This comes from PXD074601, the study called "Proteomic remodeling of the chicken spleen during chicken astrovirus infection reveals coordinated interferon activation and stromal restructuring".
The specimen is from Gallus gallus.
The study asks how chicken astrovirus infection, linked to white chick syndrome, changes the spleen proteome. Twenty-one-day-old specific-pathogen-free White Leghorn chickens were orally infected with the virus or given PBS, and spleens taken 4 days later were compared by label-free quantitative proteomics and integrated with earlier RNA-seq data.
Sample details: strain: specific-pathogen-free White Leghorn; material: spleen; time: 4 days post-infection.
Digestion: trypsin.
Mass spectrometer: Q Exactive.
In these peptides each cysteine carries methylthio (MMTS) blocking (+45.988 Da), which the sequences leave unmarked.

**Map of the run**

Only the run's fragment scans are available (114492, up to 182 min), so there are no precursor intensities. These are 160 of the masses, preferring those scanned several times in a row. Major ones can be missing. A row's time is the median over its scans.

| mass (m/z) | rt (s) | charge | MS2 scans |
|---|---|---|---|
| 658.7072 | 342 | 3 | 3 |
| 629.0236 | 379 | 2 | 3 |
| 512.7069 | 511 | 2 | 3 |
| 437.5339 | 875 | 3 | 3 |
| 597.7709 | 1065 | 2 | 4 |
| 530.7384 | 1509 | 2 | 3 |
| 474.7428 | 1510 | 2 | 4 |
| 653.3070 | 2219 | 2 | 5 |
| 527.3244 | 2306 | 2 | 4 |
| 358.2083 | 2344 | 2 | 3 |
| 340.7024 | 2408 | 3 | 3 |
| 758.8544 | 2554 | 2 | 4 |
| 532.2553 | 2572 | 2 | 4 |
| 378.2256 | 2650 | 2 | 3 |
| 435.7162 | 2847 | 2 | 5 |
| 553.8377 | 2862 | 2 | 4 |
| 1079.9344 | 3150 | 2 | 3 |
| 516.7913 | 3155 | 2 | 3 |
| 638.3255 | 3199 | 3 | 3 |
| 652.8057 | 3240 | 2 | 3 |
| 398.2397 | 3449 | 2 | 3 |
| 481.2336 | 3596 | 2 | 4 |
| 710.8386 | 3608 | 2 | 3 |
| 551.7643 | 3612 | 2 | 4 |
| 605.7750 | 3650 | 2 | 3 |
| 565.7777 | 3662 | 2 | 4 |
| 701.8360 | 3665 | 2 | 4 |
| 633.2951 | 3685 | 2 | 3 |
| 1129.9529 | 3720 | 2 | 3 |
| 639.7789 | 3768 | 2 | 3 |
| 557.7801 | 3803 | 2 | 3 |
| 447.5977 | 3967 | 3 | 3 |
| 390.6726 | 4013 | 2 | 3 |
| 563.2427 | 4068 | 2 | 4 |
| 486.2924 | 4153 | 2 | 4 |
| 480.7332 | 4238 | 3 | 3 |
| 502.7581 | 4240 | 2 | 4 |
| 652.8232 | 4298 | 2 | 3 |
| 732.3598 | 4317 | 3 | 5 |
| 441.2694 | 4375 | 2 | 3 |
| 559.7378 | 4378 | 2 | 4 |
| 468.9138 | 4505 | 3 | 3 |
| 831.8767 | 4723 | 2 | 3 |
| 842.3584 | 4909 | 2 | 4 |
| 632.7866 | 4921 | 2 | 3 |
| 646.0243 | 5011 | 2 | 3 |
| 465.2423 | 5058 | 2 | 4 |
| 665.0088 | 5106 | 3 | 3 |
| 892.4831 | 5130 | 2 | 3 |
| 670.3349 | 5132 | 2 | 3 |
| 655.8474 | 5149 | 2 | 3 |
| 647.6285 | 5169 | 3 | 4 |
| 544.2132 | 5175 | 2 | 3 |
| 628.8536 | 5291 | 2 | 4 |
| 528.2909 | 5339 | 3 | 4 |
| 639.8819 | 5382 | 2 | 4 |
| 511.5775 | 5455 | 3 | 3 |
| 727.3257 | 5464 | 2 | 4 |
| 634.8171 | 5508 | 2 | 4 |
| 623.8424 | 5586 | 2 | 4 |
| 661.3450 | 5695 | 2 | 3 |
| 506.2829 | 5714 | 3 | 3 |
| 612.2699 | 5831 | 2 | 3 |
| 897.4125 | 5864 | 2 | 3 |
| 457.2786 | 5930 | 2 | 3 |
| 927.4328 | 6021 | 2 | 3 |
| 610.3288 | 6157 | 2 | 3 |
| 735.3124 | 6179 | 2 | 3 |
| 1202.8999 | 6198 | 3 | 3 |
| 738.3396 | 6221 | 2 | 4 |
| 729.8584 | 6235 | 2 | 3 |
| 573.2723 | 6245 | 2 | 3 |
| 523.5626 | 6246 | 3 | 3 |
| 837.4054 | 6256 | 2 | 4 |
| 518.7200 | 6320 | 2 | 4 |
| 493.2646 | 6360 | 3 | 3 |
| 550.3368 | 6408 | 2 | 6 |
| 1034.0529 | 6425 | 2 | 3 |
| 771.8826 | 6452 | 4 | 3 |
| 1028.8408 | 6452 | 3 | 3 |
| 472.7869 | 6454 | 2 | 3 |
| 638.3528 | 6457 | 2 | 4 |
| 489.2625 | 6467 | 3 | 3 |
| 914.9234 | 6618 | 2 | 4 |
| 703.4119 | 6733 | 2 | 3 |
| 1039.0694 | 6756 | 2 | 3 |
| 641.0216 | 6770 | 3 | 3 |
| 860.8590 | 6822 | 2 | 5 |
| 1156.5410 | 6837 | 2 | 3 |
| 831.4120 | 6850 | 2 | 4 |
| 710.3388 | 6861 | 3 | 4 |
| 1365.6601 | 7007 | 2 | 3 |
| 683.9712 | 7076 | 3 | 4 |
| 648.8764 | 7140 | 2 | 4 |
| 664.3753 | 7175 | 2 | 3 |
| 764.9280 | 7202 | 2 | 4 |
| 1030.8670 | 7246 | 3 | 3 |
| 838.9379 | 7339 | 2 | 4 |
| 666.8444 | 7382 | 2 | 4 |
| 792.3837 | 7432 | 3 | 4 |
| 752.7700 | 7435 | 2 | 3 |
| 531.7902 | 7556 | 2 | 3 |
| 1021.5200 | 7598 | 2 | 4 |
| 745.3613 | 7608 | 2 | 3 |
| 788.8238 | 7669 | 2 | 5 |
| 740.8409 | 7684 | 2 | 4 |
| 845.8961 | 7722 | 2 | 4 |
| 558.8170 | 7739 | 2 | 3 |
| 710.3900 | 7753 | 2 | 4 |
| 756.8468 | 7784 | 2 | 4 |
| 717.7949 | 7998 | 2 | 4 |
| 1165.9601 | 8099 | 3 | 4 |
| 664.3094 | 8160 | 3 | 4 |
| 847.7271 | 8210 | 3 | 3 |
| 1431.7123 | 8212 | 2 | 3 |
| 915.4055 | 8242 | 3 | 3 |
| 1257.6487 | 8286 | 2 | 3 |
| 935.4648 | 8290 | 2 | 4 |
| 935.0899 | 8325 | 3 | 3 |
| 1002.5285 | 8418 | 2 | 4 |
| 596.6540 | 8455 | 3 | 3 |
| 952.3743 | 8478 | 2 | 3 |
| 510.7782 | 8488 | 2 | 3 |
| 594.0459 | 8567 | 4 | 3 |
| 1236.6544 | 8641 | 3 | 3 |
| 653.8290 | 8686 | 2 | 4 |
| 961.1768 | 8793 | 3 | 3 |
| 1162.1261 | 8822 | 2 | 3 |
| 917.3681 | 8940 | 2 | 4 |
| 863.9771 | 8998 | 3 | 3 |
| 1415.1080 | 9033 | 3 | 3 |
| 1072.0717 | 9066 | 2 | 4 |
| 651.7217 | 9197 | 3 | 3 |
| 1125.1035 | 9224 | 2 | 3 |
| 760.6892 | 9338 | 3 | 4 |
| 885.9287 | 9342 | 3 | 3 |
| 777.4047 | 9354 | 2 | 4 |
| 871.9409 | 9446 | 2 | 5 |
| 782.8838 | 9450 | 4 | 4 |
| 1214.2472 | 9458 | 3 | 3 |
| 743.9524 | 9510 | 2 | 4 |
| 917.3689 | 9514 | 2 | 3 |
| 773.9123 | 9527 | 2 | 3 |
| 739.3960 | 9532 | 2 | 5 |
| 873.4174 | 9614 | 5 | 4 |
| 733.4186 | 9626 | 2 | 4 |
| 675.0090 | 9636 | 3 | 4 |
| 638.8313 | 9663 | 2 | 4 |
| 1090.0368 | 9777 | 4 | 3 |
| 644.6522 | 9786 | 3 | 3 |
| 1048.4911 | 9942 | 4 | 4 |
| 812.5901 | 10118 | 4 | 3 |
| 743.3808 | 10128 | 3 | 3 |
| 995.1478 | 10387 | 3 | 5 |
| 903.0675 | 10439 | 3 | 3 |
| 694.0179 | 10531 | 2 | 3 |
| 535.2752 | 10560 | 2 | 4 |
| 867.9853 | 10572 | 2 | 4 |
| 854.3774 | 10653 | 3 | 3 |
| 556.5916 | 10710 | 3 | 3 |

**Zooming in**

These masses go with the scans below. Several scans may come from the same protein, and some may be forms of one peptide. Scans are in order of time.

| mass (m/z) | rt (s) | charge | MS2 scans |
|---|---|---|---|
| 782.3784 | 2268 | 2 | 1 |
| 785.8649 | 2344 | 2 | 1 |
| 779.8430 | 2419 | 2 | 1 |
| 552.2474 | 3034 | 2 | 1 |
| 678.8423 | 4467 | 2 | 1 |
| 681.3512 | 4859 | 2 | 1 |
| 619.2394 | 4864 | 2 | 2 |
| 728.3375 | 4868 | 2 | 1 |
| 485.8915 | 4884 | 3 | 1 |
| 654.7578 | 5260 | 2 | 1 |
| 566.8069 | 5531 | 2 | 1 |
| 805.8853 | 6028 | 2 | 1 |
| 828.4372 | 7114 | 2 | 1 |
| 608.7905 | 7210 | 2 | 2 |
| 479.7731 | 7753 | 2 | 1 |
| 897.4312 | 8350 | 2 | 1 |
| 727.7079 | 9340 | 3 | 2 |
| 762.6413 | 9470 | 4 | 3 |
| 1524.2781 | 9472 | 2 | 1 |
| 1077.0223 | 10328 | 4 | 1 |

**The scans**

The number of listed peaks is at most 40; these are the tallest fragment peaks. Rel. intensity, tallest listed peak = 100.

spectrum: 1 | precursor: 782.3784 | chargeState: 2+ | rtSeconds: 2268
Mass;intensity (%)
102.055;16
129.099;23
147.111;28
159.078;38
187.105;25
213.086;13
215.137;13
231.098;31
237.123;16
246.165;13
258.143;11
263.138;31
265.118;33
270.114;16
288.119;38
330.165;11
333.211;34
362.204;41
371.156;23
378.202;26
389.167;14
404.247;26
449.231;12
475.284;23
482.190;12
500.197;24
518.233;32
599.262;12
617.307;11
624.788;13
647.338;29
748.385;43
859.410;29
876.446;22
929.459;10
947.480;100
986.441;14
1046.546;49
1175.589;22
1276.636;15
Fragment assignments: 147.111 is y1, 362.204 is y3, 475.284 is y4, 647.338 is y6, 748.385 is y7, 876.446 is y8, 947.480 is y9, 1046.546 is y10, 1175.589 is y11, 1276.636 is y12, 159.078 is b2, 288.119 is b3, 389.167 is b4, 258.143 is y2-NH3, 859.410 is y8-NH3, 929.459 is y9-H2O, 371.156 is b4-H2O, 500.197 is b5-H2O, 599.262 is b6-H2O, 213.086 is int. ET-H2O, 231.098 is int. ET, 330.165 is int. TEV, 102.055 is imm(E)
Best candidate: TGETEVAQTGDISQK
Certainty: very strong
Protein: Single stranded DNA binding protein 1 (SSBP1, A0A8V0YLB8)

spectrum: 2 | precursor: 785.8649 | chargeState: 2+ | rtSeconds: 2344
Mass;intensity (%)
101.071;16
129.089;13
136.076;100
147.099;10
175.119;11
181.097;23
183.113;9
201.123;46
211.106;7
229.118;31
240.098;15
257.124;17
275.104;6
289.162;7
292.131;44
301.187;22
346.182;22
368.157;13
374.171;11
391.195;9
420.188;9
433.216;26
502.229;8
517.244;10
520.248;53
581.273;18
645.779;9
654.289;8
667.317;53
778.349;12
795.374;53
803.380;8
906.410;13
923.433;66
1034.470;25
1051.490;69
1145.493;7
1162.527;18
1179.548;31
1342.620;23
Fragment assignments: 175.119 is y1, 289.162 is y3, 346.182 is y4, 433.216 is y5, 667.317 is y7, 795.374 is y8, 923.433 is y9, 1179.548 is y11, 1342.620 is y12, 229.118 is b2, 1051.490 is b8, 778.349 is y8-NH3, 906.410 is y9-NH3, 517.244 is y10-H2O 2+, 1162.527 is y11-NH3, 581.273 is y11-H2O 2+, 211.106 is b2-H2O, 374.171 is b3-H2O, 502.229 is b4-H2O, 201.123 is a2, 257.124 is int. QQ, 292.131 is int. YQ, 391.195 is int. VYQ, 420.188 is int. YQQ, 101.071 is imm(Q), 136.076 is imm(Y)
Best candidate: EVYQQQQFSSGGGR
Certainty: very strong
Protein: Heterogeneous nuclear ribonucleoprotein A/B (HNRNPAB, A0A8V0YRG0)

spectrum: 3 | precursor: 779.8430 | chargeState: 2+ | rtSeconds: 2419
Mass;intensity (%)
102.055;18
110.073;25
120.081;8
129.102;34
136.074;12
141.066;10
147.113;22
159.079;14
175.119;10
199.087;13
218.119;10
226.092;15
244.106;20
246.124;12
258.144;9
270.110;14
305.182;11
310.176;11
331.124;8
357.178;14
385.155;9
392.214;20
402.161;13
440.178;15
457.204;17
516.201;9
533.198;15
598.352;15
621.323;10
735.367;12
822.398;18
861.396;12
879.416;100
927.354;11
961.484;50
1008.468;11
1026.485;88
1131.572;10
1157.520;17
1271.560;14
Fragment assignments: 147.113 is y1, 305.182 is y3, 392.214 is y4, 621.323 is y6, 735.367 is y7, 822.398 is y8, 879.416 is y9, 1026.485 is y10, 1157.520 is y11, 1271.560 is y12, 159.079 is b2, 402.161 is b4, 533.198 is b5, 129.102 is y1-H2O, 861.396 is y9-H2O, 1008.468 is y10-H2O, 141.066 is b2-H2O, 270.110 is b3-H2O, 331.124 is int. SEN, 102.055 is imm(E), 120.081 is imm(F)
Best candidate: ASENMFGSNTQSSAK
Certainty: very strong
Protein: Glutathione hydrolase (GGT2, A0A8V1A0P1)

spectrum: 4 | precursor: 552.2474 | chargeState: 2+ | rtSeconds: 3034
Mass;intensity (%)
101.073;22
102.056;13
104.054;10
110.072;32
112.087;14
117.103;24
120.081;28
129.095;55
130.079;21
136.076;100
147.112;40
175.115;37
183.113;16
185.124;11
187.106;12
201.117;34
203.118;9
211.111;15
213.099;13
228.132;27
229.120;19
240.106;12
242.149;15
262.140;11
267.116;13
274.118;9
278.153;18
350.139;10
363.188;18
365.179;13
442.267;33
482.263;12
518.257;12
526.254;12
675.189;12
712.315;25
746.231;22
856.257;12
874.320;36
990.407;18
Fragment assignments: 147.112 is y1, 262.140 is y2, 363.188 is y3, 526.254 is y4, 712.315 is y6, 990.407 is y8, 229.120 is b2, 211.111 is b2-H2O, 102.056 is imm(E), 136.076 is imm(Y)
Best candidate: LDYGEYTDK
Certainty: very strong
Protein: Single stranded DNA binding protein 1 (SSBP1, A0A8V0YLB8)

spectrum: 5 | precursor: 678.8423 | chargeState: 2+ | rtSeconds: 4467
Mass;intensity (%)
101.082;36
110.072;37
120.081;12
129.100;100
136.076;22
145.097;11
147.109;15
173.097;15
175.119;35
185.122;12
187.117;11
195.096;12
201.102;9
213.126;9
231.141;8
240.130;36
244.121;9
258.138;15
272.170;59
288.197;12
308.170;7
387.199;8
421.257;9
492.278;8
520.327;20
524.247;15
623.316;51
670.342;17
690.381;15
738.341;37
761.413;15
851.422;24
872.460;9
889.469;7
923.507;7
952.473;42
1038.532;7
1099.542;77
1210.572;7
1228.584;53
Fragment assignments: 175.119 is y1, 524.247 is y4, 623.316 is y5, 738.341 is y6, 851.422 is y7, 952.473 is y8, 1099.542 is y9, 1228.584 is y10, 1210.572 is y10-H2O, 387.199 is b3-H2O, 120.081 is imm(F), 136.076 is imm(Y)
Best candidate: KEFTIDVGYER
Certainty: very strong
Protein: Actin-related protein 3 (ACTR3, Q90WD0)
Further peaks fit a co-eluting peptide: HGLLVPSSTTDQELQHIR/3 at m/z 677.69, with 308.170 is b3, 421.257 is b4, 520.327 is b5, 923.507 is y7, 1038.532 is y8

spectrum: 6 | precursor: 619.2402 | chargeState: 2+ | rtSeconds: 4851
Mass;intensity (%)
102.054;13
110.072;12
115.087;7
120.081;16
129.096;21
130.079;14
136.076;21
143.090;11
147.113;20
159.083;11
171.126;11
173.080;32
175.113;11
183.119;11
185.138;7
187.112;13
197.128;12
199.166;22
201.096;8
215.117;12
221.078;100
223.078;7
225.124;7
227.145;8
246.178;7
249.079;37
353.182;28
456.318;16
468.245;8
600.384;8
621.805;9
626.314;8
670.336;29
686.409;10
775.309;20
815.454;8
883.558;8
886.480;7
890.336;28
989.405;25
Fragment assignments: 147.113 is y1, 468.245 is y4, 626.314 is y6, 775.309 is y7, 890.336 is y8, 989.405 is y9, 221.078 is a2, 136.076 is imm(Y)
Best candidate: CVVDCGTGYTK
Certainty: very strong
Protein: Actin-related protein 3 (ACTR3, Q90WD0)

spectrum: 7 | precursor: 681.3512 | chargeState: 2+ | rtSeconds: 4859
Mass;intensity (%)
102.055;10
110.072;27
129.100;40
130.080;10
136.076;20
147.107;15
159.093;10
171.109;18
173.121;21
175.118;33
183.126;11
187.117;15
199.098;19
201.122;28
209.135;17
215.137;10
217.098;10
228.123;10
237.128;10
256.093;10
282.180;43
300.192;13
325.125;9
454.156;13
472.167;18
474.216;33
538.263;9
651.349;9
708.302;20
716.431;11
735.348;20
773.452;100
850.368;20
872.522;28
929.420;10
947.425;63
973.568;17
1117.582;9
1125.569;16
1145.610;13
Fragment assignments: 175.118 is y1, 716.431 is y6, 773.452 is y7, 872.522 is y8, 973.568 is y9, 1145.610 is y11, 256.093 is b3-H2O, 472.167 is b5-H2O, 102.055 is a1, 282.180 is int. SLV-H2O, 300.192 is int. SLV
Best candidate: ESGDTVGSLVLER
Certainty: very strong
Protein: Single stranded DNA binding protein 1 (SSBP1, A0A8V0YLB8)

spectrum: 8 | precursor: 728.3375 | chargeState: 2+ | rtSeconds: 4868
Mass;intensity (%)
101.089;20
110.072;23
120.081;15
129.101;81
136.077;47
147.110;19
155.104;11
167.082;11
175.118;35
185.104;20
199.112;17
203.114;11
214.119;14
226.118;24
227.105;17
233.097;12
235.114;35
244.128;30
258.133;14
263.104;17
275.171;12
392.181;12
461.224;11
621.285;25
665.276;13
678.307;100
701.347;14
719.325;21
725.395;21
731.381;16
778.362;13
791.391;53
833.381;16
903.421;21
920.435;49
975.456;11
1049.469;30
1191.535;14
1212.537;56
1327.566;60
Fragment assignments: 175.118 is y1, 621.285 is y5, 678.307 is y6, 791.391 is y7, 920.435 is y8, 1049.469 is y9, 1212.537 is y10, 1327.566 is y11, 244.128 is b2, 665.276 is b5, 778.362 is b6, 226.118 is b2-H2O, 227.105 is b2-NH3, 719.325 is parent-H2O 2+, 136.077 is imm(Y)
Best candidate: KDYEEIGPSICR
Certainty: very strong
Protein: Actin-related protein 3 (ACTR3, Q90WD0)

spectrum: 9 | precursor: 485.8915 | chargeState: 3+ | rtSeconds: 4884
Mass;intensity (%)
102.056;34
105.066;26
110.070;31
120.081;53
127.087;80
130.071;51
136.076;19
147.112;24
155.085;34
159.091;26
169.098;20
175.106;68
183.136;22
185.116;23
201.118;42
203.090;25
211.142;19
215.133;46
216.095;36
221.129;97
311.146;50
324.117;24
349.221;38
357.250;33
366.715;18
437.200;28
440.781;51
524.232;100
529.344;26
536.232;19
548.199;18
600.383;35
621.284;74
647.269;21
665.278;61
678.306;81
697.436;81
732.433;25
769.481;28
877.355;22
Same neutral mass as scan 8, at another charge and at about the same time. Recurring here: that scan's b5, y5 and y6.
Fragment assignments: 324.117 is y2, 437.200 is y3, 524.232 is y4, 621.284 is y5, 311.146 is y5 2+, 678.306 is y6, 536.232 is b4, 665.278 is b5, 647.269 is b5-H2O, 102.056 is imm(E), 136.076 is imm(Y)
Best candidate: KDYEEIGPSICR
Certainty: very strong
Protein: Actin-related protein 3 (ACTR3, Q90WD0)

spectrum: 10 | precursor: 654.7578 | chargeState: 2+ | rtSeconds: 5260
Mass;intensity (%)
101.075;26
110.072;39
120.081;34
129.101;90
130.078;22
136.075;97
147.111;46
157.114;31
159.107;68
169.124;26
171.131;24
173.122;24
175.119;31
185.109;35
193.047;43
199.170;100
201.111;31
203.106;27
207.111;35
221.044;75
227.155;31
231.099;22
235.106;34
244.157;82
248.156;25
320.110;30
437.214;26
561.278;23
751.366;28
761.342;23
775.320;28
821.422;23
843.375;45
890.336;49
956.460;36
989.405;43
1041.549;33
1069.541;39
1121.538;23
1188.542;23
Against scan 6, the neutral mass is about 71.04 Da heavier. Shared peaks include that scan's y1, y7, y8 and y9.
Fragment assignments: 147.111 is y1, 248.156 is y2, 775.320 is y7, 890.336 is y8, 989.405 is y9, 221.044 is b2, 320.110 is b3, 129.101 is y1-H2O, 193.047 is a2, 136.075 is imm(Y)
Best candidate: ACVVDCGTGYTK
Certainty: very strong
Protein: Actin-related protein 3 (ACTR3, Q90WD0)

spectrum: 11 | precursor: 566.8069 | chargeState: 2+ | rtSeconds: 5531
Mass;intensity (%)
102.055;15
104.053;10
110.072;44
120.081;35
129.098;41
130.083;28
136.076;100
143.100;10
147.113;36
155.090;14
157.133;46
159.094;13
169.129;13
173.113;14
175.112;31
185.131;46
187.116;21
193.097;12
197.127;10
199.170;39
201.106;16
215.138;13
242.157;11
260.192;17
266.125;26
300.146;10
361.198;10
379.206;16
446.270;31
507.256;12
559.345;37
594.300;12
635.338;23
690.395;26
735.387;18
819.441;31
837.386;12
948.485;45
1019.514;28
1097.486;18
Fragment assignments: 446.270 is y4, 690.395 is y6, 819.441 is y7, 948.485 is y8, 1019.514 is y9, 185.131 is b2, 157.133 is a2, 102.055 is imm(E), 104.053 is imm(M)
Best candidate: LAEEMLSLAR
Certainty: very strong
Protein: Vesicle transport protein USE1 (USE1, A0A8V1ADL5)
Further peaks fit a co-eluting peptide: HQIQSYTCEIDALK/3 at m/z 565.60, with 147.113 is y1, 266.125 is b2, 379.206 is b3, 559.345 is y5, 594.300 is b5, 837.386 is y7

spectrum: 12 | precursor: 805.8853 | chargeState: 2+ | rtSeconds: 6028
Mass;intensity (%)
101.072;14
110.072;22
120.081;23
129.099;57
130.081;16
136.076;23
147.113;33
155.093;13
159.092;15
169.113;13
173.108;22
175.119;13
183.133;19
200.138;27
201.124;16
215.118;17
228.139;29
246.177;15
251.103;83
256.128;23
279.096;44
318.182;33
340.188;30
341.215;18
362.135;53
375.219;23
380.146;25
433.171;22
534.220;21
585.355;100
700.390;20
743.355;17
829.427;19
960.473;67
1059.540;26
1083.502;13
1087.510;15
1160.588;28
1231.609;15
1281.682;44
Fragment assignments: 147.113 is y1, 246.177 is y2, 375.219 is y3, 585.355 is y5, 700.390 is y6, 829.427 is y7, 960.473 is y8, 1059.540 is y9, 1160.588 is y10, 1231.609 is y11, 279.096 is b2, 380.146 is b3, 362.135 is b3-H2O, 433.171 is b4-H2O, 534.220 is b5-H2O, 251.103 is a2, 201.124 is int. TV, 340.188 is int. PIE, 136.076 is imm(Y)
Best candidate: DYTATVMEDPIEVK
Certainty: very strong
Protein: Glutathione hydrolase (GGT2, A0A8V1A0P1)

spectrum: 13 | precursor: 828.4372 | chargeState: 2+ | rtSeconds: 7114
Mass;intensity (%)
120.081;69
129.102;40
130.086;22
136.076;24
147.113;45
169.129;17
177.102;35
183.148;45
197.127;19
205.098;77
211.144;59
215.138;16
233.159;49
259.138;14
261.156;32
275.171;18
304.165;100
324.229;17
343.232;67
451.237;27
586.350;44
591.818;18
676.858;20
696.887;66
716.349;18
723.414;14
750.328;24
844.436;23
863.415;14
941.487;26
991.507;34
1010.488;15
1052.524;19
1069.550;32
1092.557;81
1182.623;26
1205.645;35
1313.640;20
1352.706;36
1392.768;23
Fragment assignments: 147.113 is y1, 343.232 is y3, 716.349 is y6, 844.436 is y7, 991.507 is y8, 1092.557 is y9, 1205.645 is y10, 1352.706 is y11, 676.858 is y11 2+, 205.098 is b2, 304.165 is b3, 451.237 is b4, 1313.640 is b11, 129.102 is y1-H2O, 130.086 is y1-NH3, 177.102 is a2, 197.127 is int. PV, 215.138 is int. IT, 120.081 is imm(F)
Best candidate: GFVFITFKEEDPVK
Certainty: very strong
Protein: Heterogeneous nuclear ribonucleoprotein A/B (HNRNPAB, A0A8V0YRG0)
Further peaks fit a co-eluting peptide: LFPLIQSMHPTLAGK/2 at m/z 826.96, with 275.171 is y3, 723.414 is y7, 941.487 is y9, 1069.550 is y10, 1182.623 is y11, 1392.768 is y13

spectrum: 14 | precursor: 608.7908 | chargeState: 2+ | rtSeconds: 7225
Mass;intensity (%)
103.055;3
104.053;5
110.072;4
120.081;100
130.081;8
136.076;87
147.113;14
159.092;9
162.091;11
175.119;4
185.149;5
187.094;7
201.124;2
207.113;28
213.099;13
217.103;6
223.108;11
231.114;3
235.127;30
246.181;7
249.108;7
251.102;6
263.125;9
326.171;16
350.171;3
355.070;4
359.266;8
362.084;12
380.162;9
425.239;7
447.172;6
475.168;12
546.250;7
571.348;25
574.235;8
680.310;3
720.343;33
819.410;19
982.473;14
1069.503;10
Fragment assignments: 147.113 is y1, 246.181 is y2, 359.266 is y3, 571.348 is y5, 720.343 is y6, 819.410 is y7, 982.473 is y8, 1069.503 is y9, 380.162 is b3-H2O, 207.113 is a2, 223.108 is int. SY-CO, 251.102 is int. SY, 326.171 is int. PDL, 350.171 is int. SYV, 362.084 is int. CPD, 425.239 is int. PDLV, 475.168 is int. CPDL, 120.081 is imm(F), 136.076 is imm(Y)
Best candidate: FSYVCPDLVK
Certainty: very strong
Protein: Actin-related protein 3 (ACTR3, Q90WD0)

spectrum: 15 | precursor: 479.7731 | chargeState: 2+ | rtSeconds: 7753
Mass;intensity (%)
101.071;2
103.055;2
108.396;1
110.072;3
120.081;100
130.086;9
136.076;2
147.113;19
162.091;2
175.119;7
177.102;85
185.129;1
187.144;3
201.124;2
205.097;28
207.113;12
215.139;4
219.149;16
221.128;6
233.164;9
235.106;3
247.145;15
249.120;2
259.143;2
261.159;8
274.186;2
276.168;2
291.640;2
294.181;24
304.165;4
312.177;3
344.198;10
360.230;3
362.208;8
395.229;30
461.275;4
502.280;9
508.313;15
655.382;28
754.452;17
Against scan 13, the neutral mass is about 697.33 Da lighter. The peaks in common include scan 13's b2, b3 and y1. Shifted by that mass: that scan's y8 to 294.181 (y2 here), y9 to 395.229 (y3 here), y10 to 508.313 (y4 here), y11 to 655.382 (y5 here).
Fragment assignments: 147.113 is y1, 294.181 is y2, 395.229 is y3, 508.313 is y4, 655.382 is y5, 754.452 is y6, 205.097 is b2, 304.165 is b3, 130.086 is y1-NH3, 177.102 is a2, 276.168 is a3, 187.144 is int. IT-CO, 215.139 is int. IT, 219.149 is int. FV-CO, 233.164 is int. FI-CO, 247.145 is int. FV, 261.159 is int. FI, 344.198 is int. FIT-H2O, 360.230 is int. VFI, 362.208 is int. FIT, 461.275 is int. VFIT, 120.081 is imm(F)
Best candidate: GFVFITFK
Certainty: very strong
Protein: Heterogeneous nuclear ribonucleoprotein A/B (HNRNPAB, A0A8V0YRG0)

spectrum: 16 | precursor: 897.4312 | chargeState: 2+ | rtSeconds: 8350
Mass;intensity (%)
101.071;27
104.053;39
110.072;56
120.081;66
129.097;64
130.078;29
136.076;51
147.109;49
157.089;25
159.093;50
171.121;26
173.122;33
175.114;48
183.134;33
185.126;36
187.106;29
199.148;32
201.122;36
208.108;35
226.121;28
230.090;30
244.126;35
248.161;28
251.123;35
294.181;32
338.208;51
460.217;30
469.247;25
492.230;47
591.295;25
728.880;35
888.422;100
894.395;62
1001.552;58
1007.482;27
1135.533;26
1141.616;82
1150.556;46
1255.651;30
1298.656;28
Fragment assignments: 248.161 is y2, 492.230 is y4, 591.295 is y5, 1001.552 is y9, 1150.556 is y10, 226.121 is b2, 208.108 is b2-H2O, 101.071 is a1, 888.422 is parent-H2O 2+, 104.053 is imm(M)
Best candidate: QPLSSMCPSILVDETK
Certainty: strong
Protein: Glutathione hydrolase (GGT2, A0A8V1A0P1)

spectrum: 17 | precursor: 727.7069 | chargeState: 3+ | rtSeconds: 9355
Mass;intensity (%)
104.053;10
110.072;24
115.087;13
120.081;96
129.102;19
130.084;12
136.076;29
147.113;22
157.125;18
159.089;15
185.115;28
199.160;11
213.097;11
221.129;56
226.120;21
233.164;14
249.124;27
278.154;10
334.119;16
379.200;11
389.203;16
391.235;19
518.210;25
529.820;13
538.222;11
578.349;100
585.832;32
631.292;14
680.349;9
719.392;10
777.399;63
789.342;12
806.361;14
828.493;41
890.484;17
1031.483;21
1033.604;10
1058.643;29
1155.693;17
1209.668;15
Fragment assignments: 147.113 is y1, 680.349 is y6, 777.399 is y7, 389.203 is y7 2+, 890.484 is y8, 806.361 is b8, 1031.483 is b10, 129.102 is y1-H2O, 789.342 is b8-NH3, 518.210 is int. PSCIA, 631.292 is int. PSCIAI, 120.081 is imm(F), 136.076 is imm(Y)
Best candidate: LGYAGNTEPQFIIPSCIAIK
Certainty: strong
Protein: Actin-related protein 3 (ACTR3, Q90WD0)

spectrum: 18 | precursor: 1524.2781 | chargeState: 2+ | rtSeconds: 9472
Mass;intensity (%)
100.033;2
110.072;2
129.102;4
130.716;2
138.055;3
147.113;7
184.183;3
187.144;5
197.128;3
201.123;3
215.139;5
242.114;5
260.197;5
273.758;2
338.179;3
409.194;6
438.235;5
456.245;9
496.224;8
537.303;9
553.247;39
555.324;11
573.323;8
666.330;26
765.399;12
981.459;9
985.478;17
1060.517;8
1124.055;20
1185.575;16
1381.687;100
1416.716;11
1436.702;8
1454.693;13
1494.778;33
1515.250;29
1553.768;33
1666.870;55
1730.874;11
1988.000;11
Fragment assignments: 147.113 is y1, 260.197 is y2, 409.194 is y3, 496.224 is y4, 553.247 is y5, 666.330 is y6, 765.399 is y7, 985.478 is y9, 1185.575 is y11, 1381.687 is y13, 1494.778 is y14, 1730.874 is y16, 1124.055 is y22 2+, 215.139 is b2, 573.323 is b6, 1060.517 is b11, 1454.693 is b15, 1553.768 is b16, 1666.870 is b17, 129.102 is y1-H2O, 197.128 is b2-H2O, 456.245 is b5-H2O, 1436.702 is b15-H2O, 187.144 is a2, 1515.250 is parent-H2O 2+, 201.123 is int. TV, 338.179 is int. VTH, 110.072 is imm(H)
Best candidate: TLTGTVIDSGDGVTHVIPVAEGYVIGSCIK
Certainty: very strong
Protein: Actin-related protein 3 (ACTR3, Q90WD0)

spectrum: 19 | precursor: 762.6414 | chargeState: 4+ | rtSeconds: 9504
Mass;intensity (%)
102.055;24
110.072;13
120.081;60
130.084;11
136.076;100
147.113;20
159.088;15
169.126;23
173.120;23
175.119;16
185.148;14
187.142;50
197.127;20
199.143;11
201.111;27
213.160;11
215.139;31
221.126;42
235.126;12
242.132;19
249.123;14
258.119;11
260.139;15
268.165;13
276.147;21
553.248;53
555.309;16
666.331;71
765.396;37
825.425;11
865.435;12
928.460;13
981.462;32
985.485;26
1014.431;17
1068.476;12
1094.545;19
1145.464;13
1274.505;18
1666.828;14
The same neutral mass as scan 18, in a different charge state. Shared peaks include that scan's b2, y1, y5, y6, y7 and y9.
Fragment assignments: 147.113 is y1, 553.248 is y5, 666.331 is y6, 765.396 is y7, 928.460 is y8, 985.485 is y9, 215.139 is b2, 130.084 is y1-NH3, 197.127 is b2-H2O, 555.309 is b6-H2O, 187.142 is a2, 213.160 is int. VI, 268.165 is int. PVA, 102.055 is imm(E), 110.072 is imm(H), 136.076 is imm(Y)
Best candidate: TLTGTVIDSGDGVTHVIPVAEGYVIGSCIK
Certainty: weak
Protein: Actin-related protein 3 (ACTR3, Q90WD0), if the peptide is right

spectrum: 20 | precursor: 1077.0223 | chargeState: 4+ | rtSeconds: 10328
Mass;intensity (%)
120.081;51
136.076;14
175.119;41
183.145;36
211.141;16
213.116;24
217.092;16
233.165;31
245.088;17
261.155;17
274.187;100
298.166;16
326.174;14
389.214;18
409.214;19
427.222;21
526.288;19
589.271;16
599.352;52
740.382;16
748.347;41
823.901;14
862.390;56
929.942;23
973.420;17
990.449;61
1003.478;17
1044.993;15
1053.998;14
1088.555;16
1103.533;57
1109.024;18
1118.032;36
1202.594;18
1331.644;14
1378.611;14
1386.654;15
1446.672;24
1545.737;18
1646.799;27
Fragment assignments: 175.119 is y1, 274.187 is y2, 389.214 is y3, 599.352 is y5, 748.347 is y6, 862.390 is y7, 990.449 is y8, 1103.533 is y9, 1202.594 is y10, 1331.644 is y11, 1446.672 is y12, 1545.737 is y13, 1088.555 is b9, 1646.799 is b14, 823.901 is b14 2+, 929.942 is b16 2+, 1003.478 is b17 2+, 1053.998 is b18 2+, 1118.032 is b19 2+, 973.420 is y8-NH3, 1044.993 is b18-H2O 2+, 1109.024 is b19-H2O 2+, 233.165 is a2, 526.288 is int. PISEV, 120.081 is imm(F)
Best candidate: FLGPEIFFHPEFANPDFTQPISEVVDEVIQNCPIDVR
Certainty: very strong
Protein: Actin-related protein 3 (ACTR3, Q90WD0)

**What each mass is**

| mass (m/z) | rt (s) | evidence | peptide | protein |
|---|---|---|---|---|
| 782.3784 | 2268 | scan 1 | TGETEVAQTGDISQK | SSBP1 |
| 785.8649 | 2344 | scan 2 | EVYQQQQFSSGGGR | HNRNPAB |
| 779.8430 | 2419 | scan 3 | ASENMFGSNTQSSAK | GGT2 |
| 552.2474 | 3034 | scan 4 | LDYGEYTDK | SSBP1 |
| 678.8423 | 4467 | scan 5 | KEFTIDVGYER | ACTR3 |
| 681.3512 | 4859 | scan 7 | ESGDTVGSLVLER | SSBP1 |
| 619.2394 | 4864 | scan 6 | CVVDCGTGYTK | ACTR3 |
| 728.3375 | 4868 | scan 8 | KDYEEIGPSICR | ACTR3 |
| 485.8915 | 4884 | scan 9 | KDYEEIGPSICR | ACTR3 |
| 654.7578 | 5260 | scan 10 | ACVVDCGTGYTK | ACTR3 |
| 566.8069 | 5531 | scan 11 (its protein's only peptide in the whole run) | LAEEMLSLAR | USE1 (rests on one peptide) |
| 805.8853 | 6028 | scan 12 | DYTATVMEDPIEVK | GGT2 |
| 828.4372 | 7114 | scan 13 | GFVFITFKEEDPVK | HNRNPAB |
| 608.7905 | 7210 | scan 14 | FSYVCPDLVK | ACTR3 |
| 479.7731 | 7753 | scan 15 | GFVFITFK | HNRNPAB |
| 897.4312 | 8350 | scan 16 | QPLSSMCPSILVDETK | GGT2 |
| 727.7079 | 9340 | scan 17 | LGYAGNTEPQFIIPSCIAIK | ACTR3 |
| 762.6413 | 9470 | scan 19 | TLTGTVIDSGDGVTHVIPVAEGYVIGSCIK (uncertain) | ACTR3, if the peptide is right |
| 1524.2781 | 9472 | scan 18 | TLTGTVIDSGDGVTHVIPVAEGYVIGSCIK | ACTR3 |
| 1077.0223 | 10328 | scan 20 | FLGPEIFFHPEFANPDFTQPISEVVDEVIQNCPIDVR | ACTR3 |

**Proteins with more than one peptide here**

- Scans 1, 4 and 7: 3 peptides of Single stranded DNA binding protein 1 (SSBP1, A0A8V0YLB8). These scans cover residues 17-29, 68-82 and 115-123 of its 182 residues.
- Scans 2, 13 and 15: 3 peptides of Heterogeneous nuclear ribonucleoprotein A/B (HNRNPAB, A0A8V0YRG0). These scans cover residues 216-229 and 253-266 of its 353 residues.
- Scans 3, 12 and 16: 3 peptides of Glutathione hydrolase (GGT2, A0A8V1A0P1). These scans cover residues 218-232, 360-373 and 553-568 of its 674 residues.
- Scans 5, 6, 8, 9, 10, 14, 17, 18 and 20: 8 peptides of Actin-related protein 3 (ACTR3, Q90WD0). These scans cover residues 7-38, 162-191, 231-240, 265-312 and 398-409 of its 418 residues. Scan 19 may belong here too.